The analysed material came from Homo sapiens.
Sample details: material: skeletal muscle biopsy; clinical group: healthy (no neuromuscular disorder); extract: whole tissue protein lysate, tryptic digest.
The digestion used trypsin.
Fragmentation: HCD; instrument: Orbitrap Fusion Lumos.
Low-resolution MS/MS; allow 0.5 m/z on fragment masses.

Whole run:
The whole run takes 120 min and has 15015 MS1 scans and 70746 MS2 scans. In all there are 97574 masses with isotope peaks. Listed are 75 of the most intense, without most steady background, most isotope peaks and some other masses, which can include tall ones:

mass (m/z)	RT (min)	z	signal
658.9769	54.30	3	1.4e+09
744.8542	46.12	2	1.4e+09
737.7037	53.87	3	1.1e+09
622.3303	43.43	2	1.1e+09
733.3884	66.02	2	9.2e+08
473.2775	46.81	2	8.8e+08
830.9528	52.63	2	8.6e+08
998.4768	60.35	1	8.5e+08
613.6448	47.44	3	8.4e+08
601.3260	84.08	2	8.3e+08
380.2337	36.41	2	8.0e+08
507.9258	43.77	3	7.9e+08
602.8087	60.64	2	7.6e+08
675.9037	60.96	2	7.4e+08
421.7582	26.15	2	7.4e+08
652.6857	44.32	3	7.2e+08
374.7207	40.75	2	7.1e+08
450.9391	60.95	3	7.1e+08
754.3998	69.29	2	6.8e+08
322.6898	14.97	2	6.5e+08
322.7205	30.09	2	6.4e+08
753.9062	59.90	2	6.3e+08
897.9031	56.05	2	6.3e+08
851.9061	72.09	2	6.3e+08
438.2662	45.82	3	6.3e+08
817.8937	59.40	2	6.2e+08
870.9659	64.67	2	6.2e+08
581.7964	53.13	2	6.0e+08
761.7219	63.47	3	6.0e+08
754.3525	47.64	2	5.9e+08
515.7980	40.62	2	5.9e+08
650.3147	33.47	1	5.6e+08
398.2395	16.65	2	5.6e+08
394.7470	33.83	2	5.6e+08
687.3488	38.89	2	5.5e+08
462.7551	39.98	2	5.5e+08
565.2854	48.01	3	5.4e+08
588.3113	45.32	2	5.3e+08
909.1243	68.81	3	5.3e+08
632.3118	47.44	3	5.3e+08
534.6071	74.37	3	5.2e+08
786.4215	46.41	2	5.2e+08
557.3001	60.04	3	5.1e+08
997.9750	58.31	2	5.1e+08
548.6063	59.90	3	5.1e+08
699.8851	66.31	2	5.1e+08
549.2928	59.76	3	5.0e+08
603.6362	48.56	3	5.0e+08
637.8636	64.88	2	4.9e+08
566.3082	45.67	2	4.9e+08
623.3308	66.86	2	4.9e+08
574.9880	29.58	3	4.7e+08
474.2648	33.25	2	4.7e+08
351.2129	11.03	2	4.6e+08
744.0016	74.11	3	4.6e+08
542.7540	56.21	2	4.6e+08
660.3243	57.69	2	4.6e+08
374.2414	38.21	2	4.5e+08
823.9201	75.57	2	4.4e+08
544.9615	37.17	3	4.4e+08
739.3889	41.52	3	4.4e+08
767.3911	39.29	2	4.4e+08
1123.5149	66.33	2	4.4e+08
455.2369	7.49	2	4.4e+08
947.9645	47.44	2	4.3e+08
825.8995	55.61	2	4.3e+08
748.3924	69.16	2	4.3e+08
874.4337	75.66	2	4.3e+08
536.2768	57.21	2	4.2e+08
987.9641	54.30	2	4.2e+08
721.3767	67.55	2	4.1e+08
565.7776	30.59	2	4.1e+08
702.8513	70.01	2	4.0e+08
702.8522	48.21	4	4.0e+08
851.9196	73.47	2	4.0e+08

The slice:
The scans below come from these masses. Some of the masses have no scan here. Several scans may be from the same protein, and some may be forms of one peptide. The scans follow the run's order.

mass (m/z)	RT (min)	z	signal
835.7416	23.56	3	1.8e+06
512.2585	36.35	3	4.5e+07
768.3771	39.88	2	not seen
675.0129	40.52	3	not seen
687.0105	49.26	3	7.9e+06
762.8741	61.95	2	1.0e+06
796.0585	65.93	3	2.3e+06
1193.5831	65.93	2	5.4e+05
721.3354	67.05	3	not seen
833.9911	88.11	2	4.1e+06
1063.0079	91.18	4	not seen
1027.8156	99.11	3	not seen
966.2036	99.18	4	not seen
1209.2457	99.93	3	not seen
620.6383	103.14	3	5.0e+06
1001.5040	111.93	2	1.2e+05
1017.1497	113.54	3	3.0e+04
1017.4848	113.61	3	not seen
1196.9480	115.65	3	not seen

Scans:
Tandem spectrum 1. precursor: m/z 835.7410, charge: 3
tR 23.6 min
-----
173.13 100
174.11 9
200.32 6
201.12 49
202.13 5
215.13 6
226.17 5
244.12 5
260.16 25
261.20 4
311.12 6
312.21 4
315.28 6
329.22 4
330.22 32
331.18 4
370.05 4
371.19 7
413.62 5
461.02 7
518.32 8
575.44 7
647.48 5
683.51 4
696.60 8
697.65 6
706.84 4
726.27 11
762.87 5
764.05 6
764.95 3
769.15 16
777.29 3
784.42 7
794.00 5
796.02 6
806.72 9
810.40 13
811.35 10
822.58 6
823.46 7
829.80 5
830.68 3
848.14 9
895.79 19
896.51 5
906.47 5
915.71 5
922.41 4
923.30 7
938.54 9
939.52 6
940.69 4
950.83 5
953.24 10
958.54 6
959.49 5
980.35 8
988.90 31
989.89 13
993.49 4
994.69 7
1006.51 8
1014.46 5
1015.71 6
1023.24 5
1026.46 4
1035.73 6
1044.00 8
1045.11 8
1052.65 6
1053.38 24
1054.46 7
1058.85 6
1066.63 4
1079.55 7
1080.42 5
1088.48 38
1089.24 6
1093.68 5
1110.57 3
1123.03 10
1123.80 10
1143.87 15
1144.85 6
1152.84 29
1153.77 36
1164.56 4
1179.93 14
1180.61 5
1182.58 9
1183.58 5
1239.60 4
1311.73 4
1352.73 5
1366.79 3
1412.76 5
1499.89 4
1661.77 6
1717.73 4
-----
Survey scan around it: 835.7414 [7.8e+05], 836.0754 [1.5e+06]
What it could be: no confident match

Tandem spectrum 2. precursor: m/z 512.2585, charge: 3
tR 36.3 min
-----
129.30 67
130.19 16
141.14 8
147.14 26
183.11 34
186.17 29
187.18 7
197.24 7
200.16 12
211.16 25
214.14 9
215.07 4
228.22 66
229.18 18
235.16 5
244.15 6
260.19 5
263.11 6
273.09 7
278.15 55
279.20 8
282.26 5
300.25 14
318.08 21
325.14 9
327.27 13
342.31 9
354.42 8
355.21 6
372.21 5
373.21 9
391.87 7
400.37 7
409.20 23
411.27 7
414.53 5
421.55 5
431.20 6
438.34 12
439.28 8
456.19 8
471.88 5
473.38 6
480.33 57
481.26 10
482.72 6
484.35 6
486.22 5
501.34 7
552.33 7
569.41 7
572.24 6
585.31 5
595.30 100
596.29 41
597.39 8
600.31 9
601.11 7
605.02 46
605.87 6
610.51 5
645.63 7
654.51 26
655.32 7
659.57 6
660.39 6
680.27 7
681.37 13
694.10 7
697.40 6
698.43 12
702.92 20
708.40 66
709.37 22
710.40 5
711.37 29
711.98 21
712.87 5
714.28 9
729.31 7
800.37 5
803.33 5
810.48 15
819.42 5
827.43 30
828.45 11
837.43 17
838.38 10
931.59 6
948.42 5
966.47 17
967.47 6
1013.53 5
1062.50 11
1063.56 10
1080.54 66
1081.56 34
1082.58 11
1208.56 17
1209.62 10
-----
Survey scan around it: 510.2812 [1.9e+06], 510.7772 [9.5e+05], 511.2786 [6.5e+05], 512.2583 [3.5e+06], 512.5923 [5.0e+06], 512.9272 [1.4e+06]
What it could be:
1. LNVKNEELDAMMK - confident
Explained peaks:
mz,ion
147.14,y1
200.16,a2
211.16,b2-NH3
228.22,b2
260.19,y2-H2O
278.15,y2
327.27,b3
409.20,y3
438.34,b4-NH3
480.33,y4
481.26,y4 M+1
552.33,b5-NH3
569.41,b5
595.30,y5
596.29,y5 M+1
605.02,y10²⁺
654.51,y11²⁺
681.37,b6-NH3
698.43,b6
708.40,y6
709.37,y6 M+1
711.37,y12²⁺
810.48,b7-NH3
819.42,y7-H2O
827.43,b7
828.45,b7 M+1
837.43,y7
838.38,y7 M+1
948.42,y8-H2O
966.47,y8
967.47,y8 M+1
1062.50,y9-H2O
1080.54,y9
1081.56,y9 M+1
1208.56,y10
1209.62,y10 M+1

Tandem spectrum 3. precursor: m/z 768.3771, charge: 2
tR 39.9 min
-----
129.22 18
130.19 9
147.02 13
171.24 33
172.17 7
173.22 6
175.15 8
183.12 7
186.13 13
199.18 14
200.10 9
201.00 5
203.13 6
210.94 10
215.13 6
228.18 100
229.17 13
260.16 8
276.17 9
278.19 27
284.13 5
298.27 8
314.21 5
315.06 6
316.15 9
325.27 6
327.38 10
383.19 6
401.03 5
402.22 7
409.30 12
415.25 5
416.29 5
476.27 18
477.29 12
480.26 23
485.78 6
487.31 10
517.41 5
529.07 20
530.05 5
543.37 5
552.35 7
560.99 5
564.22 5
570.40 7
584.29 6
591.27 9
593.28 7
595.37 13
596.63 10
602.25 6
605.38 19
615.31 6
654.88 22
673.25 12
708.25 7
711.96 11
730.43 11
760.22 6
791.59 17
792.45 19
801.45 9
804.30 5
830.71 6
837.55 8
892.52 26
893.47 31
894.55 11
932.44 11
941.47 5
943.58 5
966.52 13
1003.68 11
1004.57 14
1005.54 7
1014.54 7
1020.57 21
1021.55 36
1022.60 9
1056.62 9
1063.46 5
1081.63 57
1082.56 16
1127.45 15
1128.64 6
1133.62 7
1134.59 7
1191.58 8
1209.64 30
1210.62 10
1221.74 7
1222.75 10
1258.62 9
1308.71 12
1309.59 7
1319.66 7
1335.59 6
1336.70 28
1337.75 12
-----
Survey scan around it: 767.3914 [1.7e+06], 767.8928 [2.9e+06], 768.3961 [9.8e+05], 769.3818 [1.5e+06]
Compared with scan 2, the neutral mass is about 0.99 Da heavier. Recurring here: scan 2's y3, y4, y5, y6, y7, y8, y10²⁺ and y11²⁺.
What it could be:
1. LNVKN[Deamidated]EELDAMMK - confident
Explained peaks:
mz,ion
129.22,y1-H2O
147.02,y1
228.18,b2
260.16,y2-H2O
278.19,y2
327.38,b3
409.30,y3
480.26,y4
552.35,b5-H2O
570.40,b5
595.37,y5
605.38,y10²⁺
654.88,y11²⁺
708.25,y6
711.96,y12²⁺
837.55,y7
941.47,b8
966.52,y8
1056.62,b9
1063.46,y9-H2O
1081.63,y9
1082.56,y9 M+1
1127.45,b10
1128.64,b10 M+1
1191.58,y10-H2O
1209.64,y10
1210.62,y10 M+1
1258.62,b11
1308.71,y11
1309.59,y11 M+1

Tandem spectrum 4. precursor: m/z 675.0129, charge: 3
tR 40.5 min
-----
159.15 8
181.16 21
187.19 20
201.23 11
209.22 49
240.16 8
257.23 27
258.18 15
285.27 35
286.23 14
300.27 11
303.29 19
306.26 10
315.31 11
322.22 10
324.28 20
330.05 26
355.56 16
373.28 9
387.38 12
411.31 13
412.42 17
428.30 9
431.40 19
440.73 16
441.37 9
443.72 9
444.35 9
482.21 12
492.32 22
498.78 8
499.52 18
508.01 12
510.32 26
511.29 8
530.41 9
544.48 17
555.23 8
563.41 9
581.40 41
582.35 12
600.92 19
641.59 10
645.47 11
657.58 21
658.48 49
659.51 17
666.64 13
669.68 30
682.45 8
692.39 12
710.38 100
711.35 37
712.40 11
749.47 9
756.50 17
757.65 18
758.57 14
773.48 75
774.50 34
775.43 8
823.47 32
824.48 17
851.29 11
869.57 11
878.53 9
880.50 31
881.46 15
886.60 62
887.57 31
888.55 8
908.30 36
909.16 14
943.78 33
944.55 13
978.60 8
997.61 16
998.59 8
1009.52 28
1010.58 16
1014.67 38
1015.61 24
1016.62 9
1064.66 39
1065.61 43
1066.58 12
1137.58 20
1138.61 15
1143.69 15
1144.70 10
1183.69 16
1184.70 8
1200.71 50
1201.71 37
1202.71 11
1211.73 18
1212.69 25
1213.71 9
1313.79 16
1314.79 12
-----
What it could be: no reliable match

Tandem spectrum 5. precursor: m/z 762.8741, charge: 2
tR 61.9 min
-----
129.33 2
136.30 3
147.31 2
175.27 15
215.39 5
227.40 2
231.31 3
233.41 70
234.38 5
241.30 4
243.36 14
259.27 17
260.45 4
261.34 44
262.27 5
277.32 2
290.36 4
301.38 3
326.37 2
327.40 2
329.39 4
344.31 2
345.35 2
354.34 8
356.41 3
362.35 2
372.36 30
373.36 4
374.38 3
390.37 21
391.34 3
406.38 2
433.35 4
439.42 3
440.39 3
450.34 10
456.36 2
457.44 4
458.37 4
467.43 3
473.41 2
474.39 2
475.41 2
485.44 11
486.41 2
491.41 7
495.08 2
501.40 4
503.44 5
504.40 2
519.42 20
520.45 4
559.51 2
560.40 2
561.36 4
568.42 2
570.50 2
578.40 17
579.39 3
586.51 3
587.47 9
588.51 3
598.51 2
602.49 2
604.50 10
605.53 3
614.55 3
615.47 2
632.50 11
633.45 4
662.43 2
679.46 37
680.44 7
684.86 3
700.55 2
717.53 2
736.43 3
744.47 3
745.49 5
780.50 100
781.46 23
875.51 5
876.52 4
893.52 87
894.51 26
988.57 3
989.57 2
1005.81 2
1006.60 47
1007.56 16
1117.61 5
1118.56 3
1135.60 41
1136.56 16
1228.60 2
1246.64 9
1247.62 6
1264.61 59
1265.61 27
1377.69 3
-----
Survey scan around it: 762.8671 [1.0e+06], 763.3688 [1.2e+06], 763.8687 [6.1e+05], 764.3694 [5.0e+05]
What it could be:
1. FLEELLTTQC[Carbamidomethyl]DR - confident
Explained peaks:
mz,ion
175.27,y1
233.41,a2
243.36,b2-H2O
261.34,b2
290.36,y2
362.35,a3
372.36,b3-H2O
390.37,b3
391.34,b3 M+1
433.35,y3-NH3
450.34,y3
491.41,a4
501.40,b4-H2O
519.42,b4
520.45,b4 M+1
560.40,y4-H2O
561.36,y4-NH3
568.42,y9²⁺
578.40,y4
579.39,y4 M+1
604.50,a5
614.55,b5-H2O
632.50,b5
633.45,b5 M+1
662.43,y5-NH3
679.46,y5
680.44,y5 M+1
717.53,a6
745.49,b6
780.50,y6
781.46,y6 M+1
875.51,y7-H2O
893.52,y7
894.51,y7 M+1
988.57,y8-H2O
1006.60,y8
1007.56,y8 M+1
1117.61,y9-H2O
1118.56,y9-H2O M+1
1135.60,y9
1136.56,y9 M+1
1246.64,y10-H2O
1264.61,y10
1265.61,y10 M+1

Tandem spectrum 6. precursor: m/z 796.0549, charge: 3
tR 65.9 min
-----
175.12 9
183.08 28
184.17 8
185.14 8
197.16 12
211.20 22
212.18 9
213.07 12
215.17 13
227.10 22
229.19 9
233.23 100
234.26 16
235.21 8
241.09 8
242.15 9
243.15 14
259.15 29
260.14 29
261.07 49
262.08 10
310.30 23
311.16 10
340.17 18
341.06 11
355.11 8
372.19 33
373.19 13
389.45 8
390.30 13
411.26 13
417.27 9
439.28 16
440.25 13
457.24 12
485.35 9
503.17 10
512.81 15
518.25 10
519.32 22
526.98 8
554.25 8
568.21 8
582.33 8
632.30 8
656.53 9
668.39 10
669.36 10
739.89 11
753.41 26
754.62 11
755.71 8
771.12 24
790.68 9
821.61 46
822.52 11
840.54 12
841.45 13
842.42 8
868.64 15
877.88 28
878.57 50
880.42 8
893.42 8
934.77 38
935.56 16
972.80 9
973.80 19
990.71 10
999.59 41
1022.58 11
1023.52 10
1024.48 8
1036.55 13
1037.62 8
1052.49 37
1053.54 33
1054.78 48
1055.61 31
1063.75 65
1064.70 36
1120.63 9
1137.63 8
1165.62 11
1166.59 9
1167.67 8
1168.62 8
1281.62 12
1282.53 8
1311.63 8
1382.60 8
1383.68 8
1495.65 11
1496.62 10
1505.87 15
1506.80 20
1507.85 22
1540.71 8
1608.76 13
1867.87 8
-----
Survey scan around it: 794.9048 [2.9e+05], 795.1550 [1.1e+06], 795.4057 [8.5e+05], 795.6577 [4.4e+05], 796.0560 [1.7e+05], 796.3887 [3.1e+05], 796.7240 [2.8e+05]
Against scan 5, this peptide measures about 861.41 Da heavier. Recurring here: scan 5's b2, b3, b4 and b5. Shifted by that mass: that scan's y1 to 1036.55 (y8 here), y3 to 1311.63 (y10 here), y5 to 1540.71 (y12 here), y8 to 1867.87 (y15 here).
What it could be:
1. FLEELLTTQC[Carbamidomethyl]DRFSQEEIK - confident
Explained peaks:
mz,ion
233.23,a2
242.15,y2-H2O
243.15,b2-H2O or y2-NH3
260.14,y2
261.07,b2
372.19,b3-H2O or y3-NH3
389.45,y3
390.30,b3
518.25,y4
519.32,b4
632.30,b5
656.53,y10²⁺
771.12,y12²⁺
821.61,y13²⁺
877.88,y14²⁺
880.42,y7
934.77,y15²⁺
1036.55,y8
1037.62,y8 M+1
1063.75,y17²⁺
1311.63,y10
1506.80,b12
1507.85,b12 M+1
1540.71,y12
1867.87,y15

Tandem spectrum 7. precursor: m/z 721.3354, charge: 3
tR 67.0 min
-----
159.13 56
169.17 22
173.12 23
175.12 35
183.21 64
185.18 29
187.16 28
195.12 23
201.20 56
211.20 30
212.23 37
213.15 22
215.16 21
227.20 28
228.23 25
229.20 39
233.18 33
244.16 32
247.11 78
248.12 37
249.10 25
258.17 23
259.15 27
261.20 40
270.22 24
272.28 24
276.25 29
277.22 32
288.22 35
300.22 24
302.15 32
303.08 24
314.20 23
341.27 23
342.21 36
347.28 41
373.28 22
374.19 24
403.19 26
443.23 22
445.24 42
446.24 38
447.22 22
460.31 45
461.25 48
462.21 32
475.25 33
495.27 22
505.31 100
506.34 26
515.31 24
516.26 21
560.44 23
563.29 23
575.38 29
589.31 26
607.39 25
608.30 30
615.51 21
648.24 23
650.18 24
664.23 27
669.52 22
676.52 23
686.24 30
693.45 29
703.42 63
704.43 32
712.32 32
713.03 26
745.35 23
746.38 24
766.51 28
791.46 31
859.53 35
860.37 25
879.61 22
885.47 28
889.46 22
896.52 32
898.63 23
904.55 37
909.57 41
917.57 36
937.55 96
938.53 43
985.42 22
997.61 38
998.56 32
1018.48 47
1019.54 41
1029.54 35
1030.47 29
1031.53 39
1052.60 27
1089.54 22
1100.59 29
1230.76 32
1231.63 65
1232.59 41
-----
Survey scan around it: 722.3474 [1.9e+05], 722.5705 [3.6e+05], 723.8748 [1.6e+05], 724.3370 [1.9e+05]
What it could be: no peptide assigned

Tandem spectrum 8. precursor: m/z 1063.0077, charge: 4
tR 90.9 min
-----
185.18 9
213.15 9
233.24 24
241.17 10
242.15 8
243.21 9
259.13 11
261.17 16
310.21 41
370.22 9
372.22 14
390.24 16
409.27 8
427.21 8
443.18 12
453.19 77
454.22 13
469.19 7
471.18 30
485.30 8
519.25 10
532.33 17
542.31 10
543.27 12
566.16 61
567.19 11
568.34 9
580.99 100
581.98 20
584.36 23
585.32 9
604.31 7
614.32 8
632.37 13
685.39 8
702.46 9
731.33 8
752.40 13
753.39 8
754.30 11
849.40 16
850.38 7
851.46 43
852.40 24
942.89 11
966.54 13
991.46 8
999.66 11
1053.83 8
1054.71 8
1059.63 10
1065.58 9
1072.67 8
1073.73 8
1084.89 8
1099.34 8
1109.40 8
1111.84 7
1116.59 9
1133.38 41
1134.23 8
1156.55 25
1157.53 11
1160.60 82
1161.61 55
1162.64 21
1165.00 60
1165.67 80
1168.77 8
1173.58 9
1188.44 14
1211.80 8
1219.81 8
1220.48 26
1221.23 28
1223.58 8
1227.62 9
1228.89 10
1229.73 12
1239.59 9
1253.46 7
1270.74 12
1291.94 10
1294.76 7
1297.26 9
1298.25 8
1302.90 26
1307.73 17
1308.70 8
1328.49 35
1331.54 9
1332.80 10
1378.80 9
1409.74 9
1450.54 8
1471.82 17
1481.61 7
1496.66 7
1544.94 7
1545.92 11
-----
What it could be:
1. FLEELLTTQC[Carbamidomethyl]DRFSQEEIKNMWAAFPPDVGGNVDYK at M+1 - unlikely
2. FLEELLTTQC[Carbamidomethyl]DRFSQEEIKN[Deamidated]MWAAFPPDVGGNVDYK - unlikely
3. FLEELLTTQ[Deamidated]C[Carbamidomethyl]DRFSQEEIKNMWAAFPPDVGGNVDYK - unlikely
4. FLEELLTTQC[Carbamidomethyl]DR[Deamidated]FSQEEIKNMWAAFPPDVGGNVDYK - unlikely
Explained peaks for the leading candidate:
mz,ion
213.15,y3²⁺
233.24,a2
243.21,b2-H2O
261.17,b2
310.21,y2
372.22,b3-H2O
390.24,b3
519.25,b4
532.33,y10²⁺
580.99,y11²⁺
604.31,a5
614.32,b5-H2O
632.37,b5
752.40,y7
851.46,y8
852.40,y8 M+1
966.54,y9
999.66,b16²⁺
1133.38,b28³⁺
1160.60,y11
1161.61,y11 M+1
1168.77,y30³⁺
1307.73,y12
1308.70,y12 M+1
1378.80,y13
1544.94,b25²⁺

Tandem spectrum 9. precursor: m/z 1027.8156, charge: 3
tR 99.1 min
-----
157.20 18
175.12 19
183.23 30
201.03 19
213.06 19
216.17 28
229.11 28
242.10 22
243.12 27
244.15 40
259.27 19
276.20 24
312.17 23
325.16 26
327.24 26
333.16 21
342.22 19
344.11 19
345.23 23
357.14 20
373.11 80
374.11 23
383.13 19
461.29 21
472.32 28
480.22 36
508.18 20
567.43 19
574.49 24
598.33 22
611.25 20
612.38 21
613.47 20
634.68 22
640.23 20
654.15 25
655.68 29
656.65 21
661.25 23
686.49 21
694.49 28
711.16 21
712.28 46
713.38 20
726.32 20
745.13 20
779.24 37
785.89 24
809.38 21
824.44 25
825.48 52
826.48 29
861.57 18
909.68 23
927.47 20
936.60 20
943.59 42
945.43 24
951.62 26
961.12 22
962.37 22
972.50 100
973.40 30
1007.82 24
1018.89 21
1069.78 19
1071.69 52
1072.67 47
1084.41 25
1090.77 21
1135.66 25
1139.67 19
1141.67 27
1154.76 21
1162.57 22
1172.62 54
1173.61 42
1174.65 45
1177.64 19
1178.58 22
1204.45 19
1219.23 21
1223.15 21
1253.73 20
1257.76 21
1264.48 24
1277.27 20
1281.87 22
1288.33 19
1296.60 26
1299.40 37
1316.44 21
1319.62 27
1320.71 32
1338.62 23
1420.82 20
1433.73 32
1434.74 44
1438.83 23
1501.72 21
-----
What it could be:
1. NEELDAM[Oxidation]M[Oxidation]KEASGPINFTVFLTMFGEK - confident
Explained peaks:
mz,ion
216.17,a2
244.15,b2
276.20,y2
333.16,y3
345.23,a3
373.11,b3
374.11,b3 M+1
480.22,y4
611.25,y5
612.38,b10²⁺
712.28,y6
713.38,y6 M+1
825.48,y7
826.48,y7 M+1
972.50,y8
973.40,y8 M+1
1071.69,y9
1172.62,y10
1173.61,y10 M+1
1319.62,y11
1433.73,y12

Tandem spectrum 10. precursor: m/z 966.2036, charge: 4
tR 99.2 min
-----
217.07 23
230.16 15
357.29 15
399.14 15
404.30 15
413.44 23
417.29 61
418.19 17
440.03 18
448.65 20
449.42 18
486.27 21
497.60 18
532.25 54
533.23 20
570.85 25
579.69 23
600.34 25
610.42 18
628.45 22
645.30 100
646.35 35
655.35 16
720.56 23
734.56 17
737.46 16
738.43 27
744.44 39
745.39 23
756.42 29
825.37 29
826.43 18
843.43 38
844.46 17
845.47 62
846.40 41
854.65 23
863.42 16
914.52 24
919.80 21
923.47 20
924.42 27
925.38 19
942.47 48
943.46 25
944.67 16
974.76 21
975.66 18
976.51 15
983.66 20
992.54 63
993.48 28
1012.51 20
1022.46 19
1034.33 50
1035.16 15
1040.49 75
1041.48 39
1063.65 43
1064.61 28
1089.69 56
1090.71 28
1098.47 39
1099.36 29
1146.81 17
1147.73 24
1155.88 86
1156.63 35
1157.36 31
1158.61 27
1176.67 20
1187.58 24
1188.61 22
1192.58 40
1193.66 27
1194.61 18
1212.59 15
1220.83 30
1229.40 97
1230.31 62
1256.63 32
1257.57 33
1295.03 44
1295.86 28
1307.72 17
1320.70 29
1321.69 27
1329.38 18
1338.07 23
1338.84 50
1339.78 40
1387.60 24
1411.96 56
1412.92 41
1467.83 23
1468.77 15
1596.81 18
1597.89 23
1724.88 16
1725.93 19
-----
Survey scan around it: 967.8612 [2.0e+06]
What it could be:
1. RTVEGGS[Phospho]SSVFSMFDQTQIQEFKEAFTVIDQNR - likely
2. RTVEGGSS[Phospho]SVFSMFDQTQIQEFKEAFTVIDQNR - unlikely
The doubt is over which residue is modified.
Explained peaks for the leading candidate:
mz,ion
230.16,a2
357.29,b3
417.29,y3
418.19,y3 M+1
486.27,b4
532.25,y4
533.23,y4 M+1
600.34,b6
645.30,y5
646.35,y5 M+1
734.56,y12²⁺
744.44,y6
745.39,y6 M+1
756.42,b8-H3PO4
843.43,b9-H3PO4
844.46,b9-H3PO4 M+1
845.47,y7
846.40,y7 M+1
923.47,b9-H2O
974.76,y24³⁺ or y16-H2O²⁺
983.66,y16²⁺
992.54,y8
993.48,y8 M+1
1012.51,a10
1022.46,b10-H2O
1034.33,y17²⁺
1040.49,b10
1041.48,b10 M+1
1063.65,y9
1064.61,y9 M+1
1098.47,y18²⁺
1155.88,y19²⁺
1176.67,b12-H3PO4
1187.58,b11
1188.61,b11 M+1
1192.58,y10
1193.66,y10 M+1
1229.40,y20²⁺
1257.57,b12-NH3
1295.03,y21²⁺
1307.72,b13-H3PO4
1320.70,y11
1321.69,y11 M+1
1338.07,y22²⁺
1387.60,b13-H2O
1411.96,y23²⁺
1467.83,y12
1468.77,y12 M+1
1596.81,y13
1724.88,y14
1725.93,y14 M+1

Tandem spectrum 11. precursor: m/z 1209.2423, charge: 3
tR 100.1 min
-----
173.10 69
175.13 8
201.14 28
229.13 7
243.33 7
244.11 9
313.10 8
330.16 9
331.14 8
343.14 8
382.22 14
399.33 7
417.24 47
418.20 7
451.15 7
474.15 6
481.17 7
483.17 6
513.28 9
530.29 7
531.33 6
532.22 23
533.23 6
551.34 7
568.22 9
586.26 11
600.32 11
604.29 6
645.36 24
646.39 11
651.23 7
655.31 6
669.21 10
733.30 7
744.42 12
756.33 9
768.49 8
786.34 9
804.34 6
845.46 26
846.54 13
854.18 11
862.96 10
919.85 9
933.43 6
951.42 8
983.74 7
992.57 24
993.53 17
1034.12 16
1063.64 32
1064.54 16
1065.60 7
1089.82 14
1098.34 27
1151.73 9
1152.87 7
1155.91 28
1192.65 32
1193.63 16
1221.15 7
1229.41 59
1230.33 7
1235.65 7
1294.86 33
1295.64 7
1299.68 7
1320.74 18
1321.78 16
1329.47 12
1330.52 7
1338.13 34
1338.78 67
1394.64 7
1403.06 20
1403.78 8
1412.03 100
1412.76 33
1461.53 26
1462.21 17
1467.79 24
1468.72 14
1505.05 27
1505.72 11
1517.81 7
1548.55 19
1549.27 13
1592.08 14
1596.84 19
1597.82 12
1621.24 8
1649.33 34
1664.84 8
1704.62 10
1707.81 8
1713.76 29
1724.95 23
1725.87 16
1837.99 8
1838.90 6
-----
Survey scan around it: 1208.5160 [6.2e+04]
What it could be:
1. TVEGGSSSVFSMFDQTQIQEFKEAFTVIDQNR - confident
Explained peaks:
mz,ion
173.10,a2
175.13,y1
201.14,b2
330.16,b3
399.33,y3-H2O
417.24,y3
418.20,y3 M+1
513.28,b6-H2O
532.22,y4
533.23,y4 M+1
600.32,b7-H2O
645.36,y5
646.39,y5 M+1
744.42,y6
786.34,b9-H2O
804.34,b9
845.46,y7
846.54,y7 M+1
862.96,y14²⁺
933.43,b10-H2O
983.74,y16²⁺
992.57,y8
993.53,y8 M+1
1034.12,y17²⁺
1063.64,y9
1064.54,y9 M+1
1098.34,y18²⁺
1155.91,y19²⁺
1192.65,y10
1193.63,y10 M+1
1229.41,y20²⁺
1294.86,y21²⁺
1320.74,y11
1321.78,y11 M+1
1338.13,y22²⁺
1412.03,y23²⁺
1461.53,y24²⁺
1467.79,y12
1468.72,y12 M+1
1505.05,y25²⁺
1548.55,y26²⁺
1592.08,y27²⁺
1596.84,y13
1597.82,y13 M+1
1707.81,y14-NH3
1713.76,y30²⁺
1724.95,y14
1725.87,y14 M+1
1837.99,y15
1838.90,y15 M+1

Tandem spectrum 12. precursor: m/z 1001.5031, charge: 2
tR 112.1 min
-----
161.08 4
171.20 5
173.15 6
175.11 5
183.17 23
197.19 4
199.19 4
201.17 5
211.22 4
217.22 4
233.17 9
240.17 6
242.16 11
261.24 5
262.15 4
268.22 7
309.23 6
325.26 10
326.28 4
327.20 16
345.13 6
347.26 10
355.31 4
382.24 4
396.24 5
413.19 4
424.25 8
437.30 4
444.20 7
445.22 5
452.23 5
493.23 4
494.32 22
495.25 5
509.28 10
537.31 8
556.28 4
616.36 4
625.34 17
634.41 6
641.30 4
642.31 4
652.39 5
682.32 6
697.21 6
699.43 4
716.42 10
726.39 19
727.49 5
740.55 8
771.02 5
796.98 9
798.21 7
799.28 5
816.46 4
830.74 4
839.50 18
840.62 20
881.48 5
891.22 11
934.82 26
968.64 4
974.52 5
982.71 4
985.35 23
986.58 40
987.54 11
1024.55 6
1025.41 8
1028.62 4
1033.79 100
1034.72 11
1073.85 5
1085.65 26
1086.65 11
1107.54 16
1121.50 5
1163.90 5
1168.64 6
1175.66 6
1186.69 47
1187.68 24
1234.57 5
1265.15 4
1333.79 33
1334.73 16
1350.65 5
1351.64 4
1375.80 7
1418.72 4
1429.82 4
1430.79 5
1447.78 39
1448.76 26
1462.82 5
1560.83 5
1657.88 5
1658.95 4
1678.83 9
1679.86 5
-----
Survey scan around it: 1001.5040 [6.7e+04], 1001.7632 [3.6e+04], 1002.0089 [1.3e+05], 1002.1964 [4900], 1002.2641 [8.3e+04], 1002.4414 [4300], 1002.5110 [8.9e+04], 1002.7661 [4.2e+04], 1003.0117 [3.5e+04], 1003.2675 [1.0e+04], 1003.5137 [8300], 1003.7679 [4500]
What it could be:
1. EASGPINFTVFLTMFGE[Methyl]K - possible
2. EASGPINFTVFLTMFGEK[Methyl] - possible
The doubt is over which residue is modified.
Explained peaks for the leading candidate:
mz,ion
173.15,a2
183.17,b2-H2O
201.17,b2
327.20,b4-H2O
345.13,b4
347.26,y3
424.25,b5-H2O
494.32,y4
495.25,y4 M+1
537.31,b6-H2O
625.34,y5
641.30,a7
652.39,b7-NH3
726.39,y6
727.49,y6 M+1
816.46,b8
839.50,y7
968.64,y8-H2O
986.58,y8
987.54,y8 M+1
1085.65,y9
1086.65,y9 M+1
1168.64,y10-H2O
1186.69,y10
1187.68,y10 M+1
1333.79,y11
1334.73,y11 M+1
1429.82,y12-H2O
1430.79,y12-NH3
1447.78,y12
1448.76,y12 M+1
1560.83,y13
1657.88,y14
1658.95,y14 M+1

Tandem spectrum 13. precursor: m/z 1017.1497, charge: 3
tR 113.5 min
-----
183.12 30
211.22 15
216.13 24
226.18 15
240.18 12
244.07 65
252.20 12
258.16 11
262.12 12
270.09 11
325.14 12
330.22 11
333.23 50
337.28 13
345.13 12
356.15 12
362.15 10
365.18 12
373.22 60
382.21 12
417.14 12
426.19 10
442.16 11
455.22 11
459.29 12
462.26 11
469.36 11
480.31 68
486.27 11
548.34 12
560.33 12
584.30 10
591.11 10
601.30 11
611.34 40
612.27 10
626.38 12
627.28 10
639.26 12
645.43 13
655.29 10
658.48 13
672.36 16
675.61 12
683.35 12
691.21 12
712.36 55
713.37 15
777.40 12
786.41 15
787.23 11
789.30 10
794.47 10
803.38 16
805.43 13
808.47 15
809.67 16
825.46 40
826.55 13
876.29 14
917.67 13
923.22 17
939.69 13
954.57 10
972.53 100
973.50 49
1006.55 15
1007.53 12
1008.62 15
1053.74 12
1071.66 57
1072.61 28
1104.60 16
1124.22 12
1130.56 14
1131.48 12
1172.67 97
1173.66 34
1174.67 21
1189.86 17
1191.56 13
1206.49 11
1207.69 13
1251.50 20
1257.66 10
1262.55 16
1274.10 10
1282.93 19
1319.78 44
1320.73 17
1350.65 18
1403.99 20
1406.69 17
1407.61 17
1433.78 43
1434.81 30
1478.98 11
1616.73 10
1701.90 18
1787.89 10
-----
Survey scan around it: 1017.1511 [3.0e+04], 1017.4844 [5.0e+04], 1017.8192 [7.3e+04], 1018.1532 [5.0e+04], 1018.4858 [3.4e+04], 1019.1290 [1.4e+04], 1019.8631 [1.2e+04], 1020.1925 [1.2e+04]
Compared with scan 9, the neutral mass is about 32.00 Da lighter. Recurring here: that scan's y5, y6, y7, y8, y9, y10, y11 and y12.
What it could be:
1. NEELDAMMKEASGPINFTVFLTMFGEK - confident
Explained peaks:
mz,ion
216.13,a2
226.18,b2-H2O
244.07,b2
258.16,y2-H2O
333.23,y3
345.13,a3
356.15,b3-NH3
373.22,b3
462.26,y4-H2O
480.31,y4
486.27,b4
584.30,b5-NH3
601.30,b5
611.34,y5
612.27,y5 M+1
655.29,b6-NH3
672.36,b6
675.61,b12²⁺
712.36,y6
713.37,y6 M+1
803.38,b7
808.47,y7-NH3
825.46,y7
826.55,y7 M+1
939.69,b17²⁺
954.57,y8-H2O
972.53,y8
973.50,y8 M+1
1071.66,y9
1072.61,y9 M+1
1124.22,y20²⁺
1172.67,y10
1173.66,y10 M+1
1189.86,y21²⁺
1191.56,b10
1262.55,b11
1282.93,y23²⁺
1319.78,y11
1320.73,y11 M+1
1403.99,y25²⁺
1406.69,b13
1407.61,b13 M+1
1433.78,y12
1434.81,y12 M+1
1616.73,b15
1787.89,y16

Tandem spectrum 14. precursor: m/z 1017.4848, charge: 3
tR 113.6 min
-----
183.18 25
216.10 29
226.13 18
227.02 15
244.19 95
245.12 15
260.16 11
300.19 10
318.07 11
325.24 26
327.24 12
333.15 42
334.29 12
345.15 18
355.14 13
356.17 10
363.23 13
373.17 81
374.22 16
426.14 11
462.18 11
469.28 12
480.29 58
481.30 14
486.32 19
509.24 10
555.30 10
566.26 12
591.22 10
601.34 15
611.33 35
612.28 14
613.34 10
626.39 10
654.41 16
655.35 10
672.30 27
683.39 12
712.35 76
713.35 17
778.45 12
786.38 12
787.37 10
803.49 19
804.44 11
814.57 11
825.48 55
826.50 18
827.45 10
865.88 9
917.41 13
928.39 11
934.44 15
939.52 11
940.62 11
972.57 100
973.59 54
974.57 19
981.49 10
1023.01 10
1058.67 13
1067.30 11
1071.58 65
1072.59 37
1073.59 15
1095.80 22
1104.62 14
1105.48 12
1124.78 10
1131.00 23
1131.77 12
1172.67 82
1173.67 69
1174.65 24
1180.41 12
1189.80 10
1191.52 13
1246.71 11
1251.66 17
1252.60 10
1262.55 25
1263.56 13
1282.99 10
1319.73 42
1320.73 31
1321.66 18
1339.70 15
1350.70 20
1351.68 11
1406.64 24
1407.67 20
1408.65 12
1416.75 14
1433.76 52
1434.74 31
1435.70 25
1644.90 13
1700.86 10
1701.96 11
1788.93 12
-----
What it could be:
1. NEELDAMMKEASGPINFTVFLTMFGEK at M+1 - likely
2. NEELDAMMKEASGPIN[Deamidated]FTVFLTMFGEK - unlikely
The 1 Da shift has two readings: isotope or deamidation.
Explained peaks for the leading candidate:
mz,ion
216.10,a2
226.13,b2-H2O
244.19,b2
333.15,y3
345.15,a3
355.14,b3-H2O
373.17,b3
374.22,b3 M+1
469.28,b4-NH3
480.29,y4
481.30,y4 M+1
486.32,b4
601.34,b5
611.33,y5
612.28,y5 M+1
672.30,b6
712.35,y6
713.35,y6 M+1
786.38,b7-NH3
803.49,b7
804.44,b7 M+1
825.48,y7
826.50,y7 M+1
865.88,b16²⁺
917.41,b8-NH3
934.44,b8
939.52,b17²⁺
972.57,y8
973.59,y8 M+1
1058.67,y19²⁺
1071.58,y9
1072.59,y9 M+1
1172.67,y10
1173.67,y10 M+1
1189.80,y21²⁺
1191.52,b10
1262.55,b11
1263.56,b11 M+1
1282.99,y23²⁺
1319.73,y11
1320.73,y11 M+1
1406.64,b13
1407.67,b13 M+1
1416.75,y12-NH3
1433.76,y12
1434.74,y12 M+1
1700.86,y15
1701.96,y15 M+1

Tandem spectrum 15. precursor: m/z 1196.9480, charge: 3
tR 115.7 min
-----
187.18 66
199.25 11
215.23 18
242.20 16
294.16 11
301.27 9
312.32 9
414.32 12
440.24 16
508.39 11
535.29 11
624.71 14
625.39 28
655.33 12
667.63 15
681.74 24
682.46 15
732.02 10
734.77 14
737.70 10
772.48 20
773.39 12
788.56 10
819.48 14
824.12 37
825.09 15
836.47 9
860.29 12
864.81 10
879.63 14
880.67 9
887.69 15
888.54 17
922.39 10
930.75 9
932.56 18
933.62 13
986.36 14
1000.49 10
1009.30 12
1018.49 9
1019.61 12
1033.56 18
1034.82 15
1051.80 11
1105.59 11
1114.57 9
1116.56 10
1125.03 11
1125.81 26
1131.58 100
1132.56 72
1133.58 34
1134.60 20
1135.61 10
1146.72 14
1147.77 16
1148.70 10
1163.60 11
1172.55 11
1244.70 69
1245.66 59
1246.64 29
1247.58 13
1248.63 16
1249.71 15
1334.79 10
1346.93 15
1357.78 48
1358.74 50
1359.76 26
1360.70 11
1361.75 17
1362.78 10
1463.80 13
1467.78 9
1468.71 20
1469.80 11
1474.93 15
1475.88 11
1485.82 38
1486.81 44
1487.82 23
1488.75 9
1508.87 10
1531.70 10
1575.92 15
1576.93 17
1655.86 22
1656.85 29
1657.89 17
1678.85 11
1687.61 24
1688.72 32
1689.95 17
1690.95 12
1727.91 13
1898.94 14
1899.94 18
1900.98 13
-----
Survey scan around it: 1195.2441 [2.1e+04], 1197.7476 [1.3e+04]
What it could be:
1. TLPTLQELHLSDNLLGDAGLQLLCEGLLDPQCR - confident
Explained peaks:
mz,ion
187.18,a2
215.23,b2
312.32,b3
508.39,b5-H2O
732.02,b13²⁺
788.56,b14²⁺
1033.56,b9
1051.80,b20²⁺
1116.56,y10-NH3
1133.58,y10
1134.60,y10 M+1
1146.72,b10
1246.64,y11
1247.58,y11 M+1
1359.76,y12
1360.70,y12 M+1
1485.82,b28²⁺
1487.82,y13
1488.75,y13 M+1
1575.92,b14
1576.93,b14 M+1
1657.89,y15

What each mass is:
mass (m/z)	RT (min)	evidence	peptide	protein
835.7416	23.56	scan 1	unlabelled	-
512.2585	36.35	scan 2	LNVKNEELDAMMK	MYL11
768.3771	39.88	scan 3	LNVKN[Deamidated]EELDAMMK	MYL11
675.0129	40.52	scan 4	unlabelled	-
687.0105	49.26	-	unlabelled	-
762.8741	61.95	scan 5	FLEELLTTQC[Carbamidomethyl]DR	MYL11
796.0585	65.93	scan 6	FLEELLTTQC[Carbamidomethyl]DRFSQEEIK	MYL11
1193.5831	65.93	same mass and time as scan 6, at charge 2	FLEELLTTQC[Carbamidomethyl]DRFSQEEIK	MYL11
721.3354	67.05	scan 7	unlabelled	-
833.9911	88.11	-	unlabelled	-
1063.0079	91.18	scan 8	FLEELLTTQC[Carbamidomethyl]DRFSQEEIKNMWAAFPPDVGGNVDYK at M+1 (only a guess)	MYL11, if the peptide is right
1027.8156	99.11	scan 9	NEELDAM[Oxidation]M[Oxidation]KEASGPINFTVFLTMFGEK	MYL11
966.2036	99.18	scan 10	RTVEGGS[Phospho]SSVFSMFDQTQIQEFKEAFTVIDQNR (site uncertain)	MYL11
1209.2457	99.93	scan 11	TVEGGSSSVFSMFDQTQIQEFKEAFTVIDQNR	MYL11
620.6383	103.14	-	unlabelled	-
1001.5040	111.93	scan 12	EASGPINFTVFLTMFGE[Methyl]K (site uncertain)	MYL11
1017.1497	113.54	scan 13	NEELDAMMKEASGPINFTVFLTMFGEK	MYL11
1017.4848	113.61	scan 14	NEELDAMMKEASGPINFTVFLTMFGEK at M+1 (uncertain)	MYL11
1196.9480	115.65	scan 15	TLPTLQELHLSDNLLGDAGLQLLCEGLLDPQCR	RNH1

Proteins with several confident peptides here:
- Scans 2, 3, 5, 6, 9, 10, 11, 12, 13 and 14: 7 peptides of Myosin regulatory light chain 11 (MYL11, Q96A32). These scans cover residues 9-41, 60-90 and 119-137 of its 169 residues. Scan 8 may belong here too.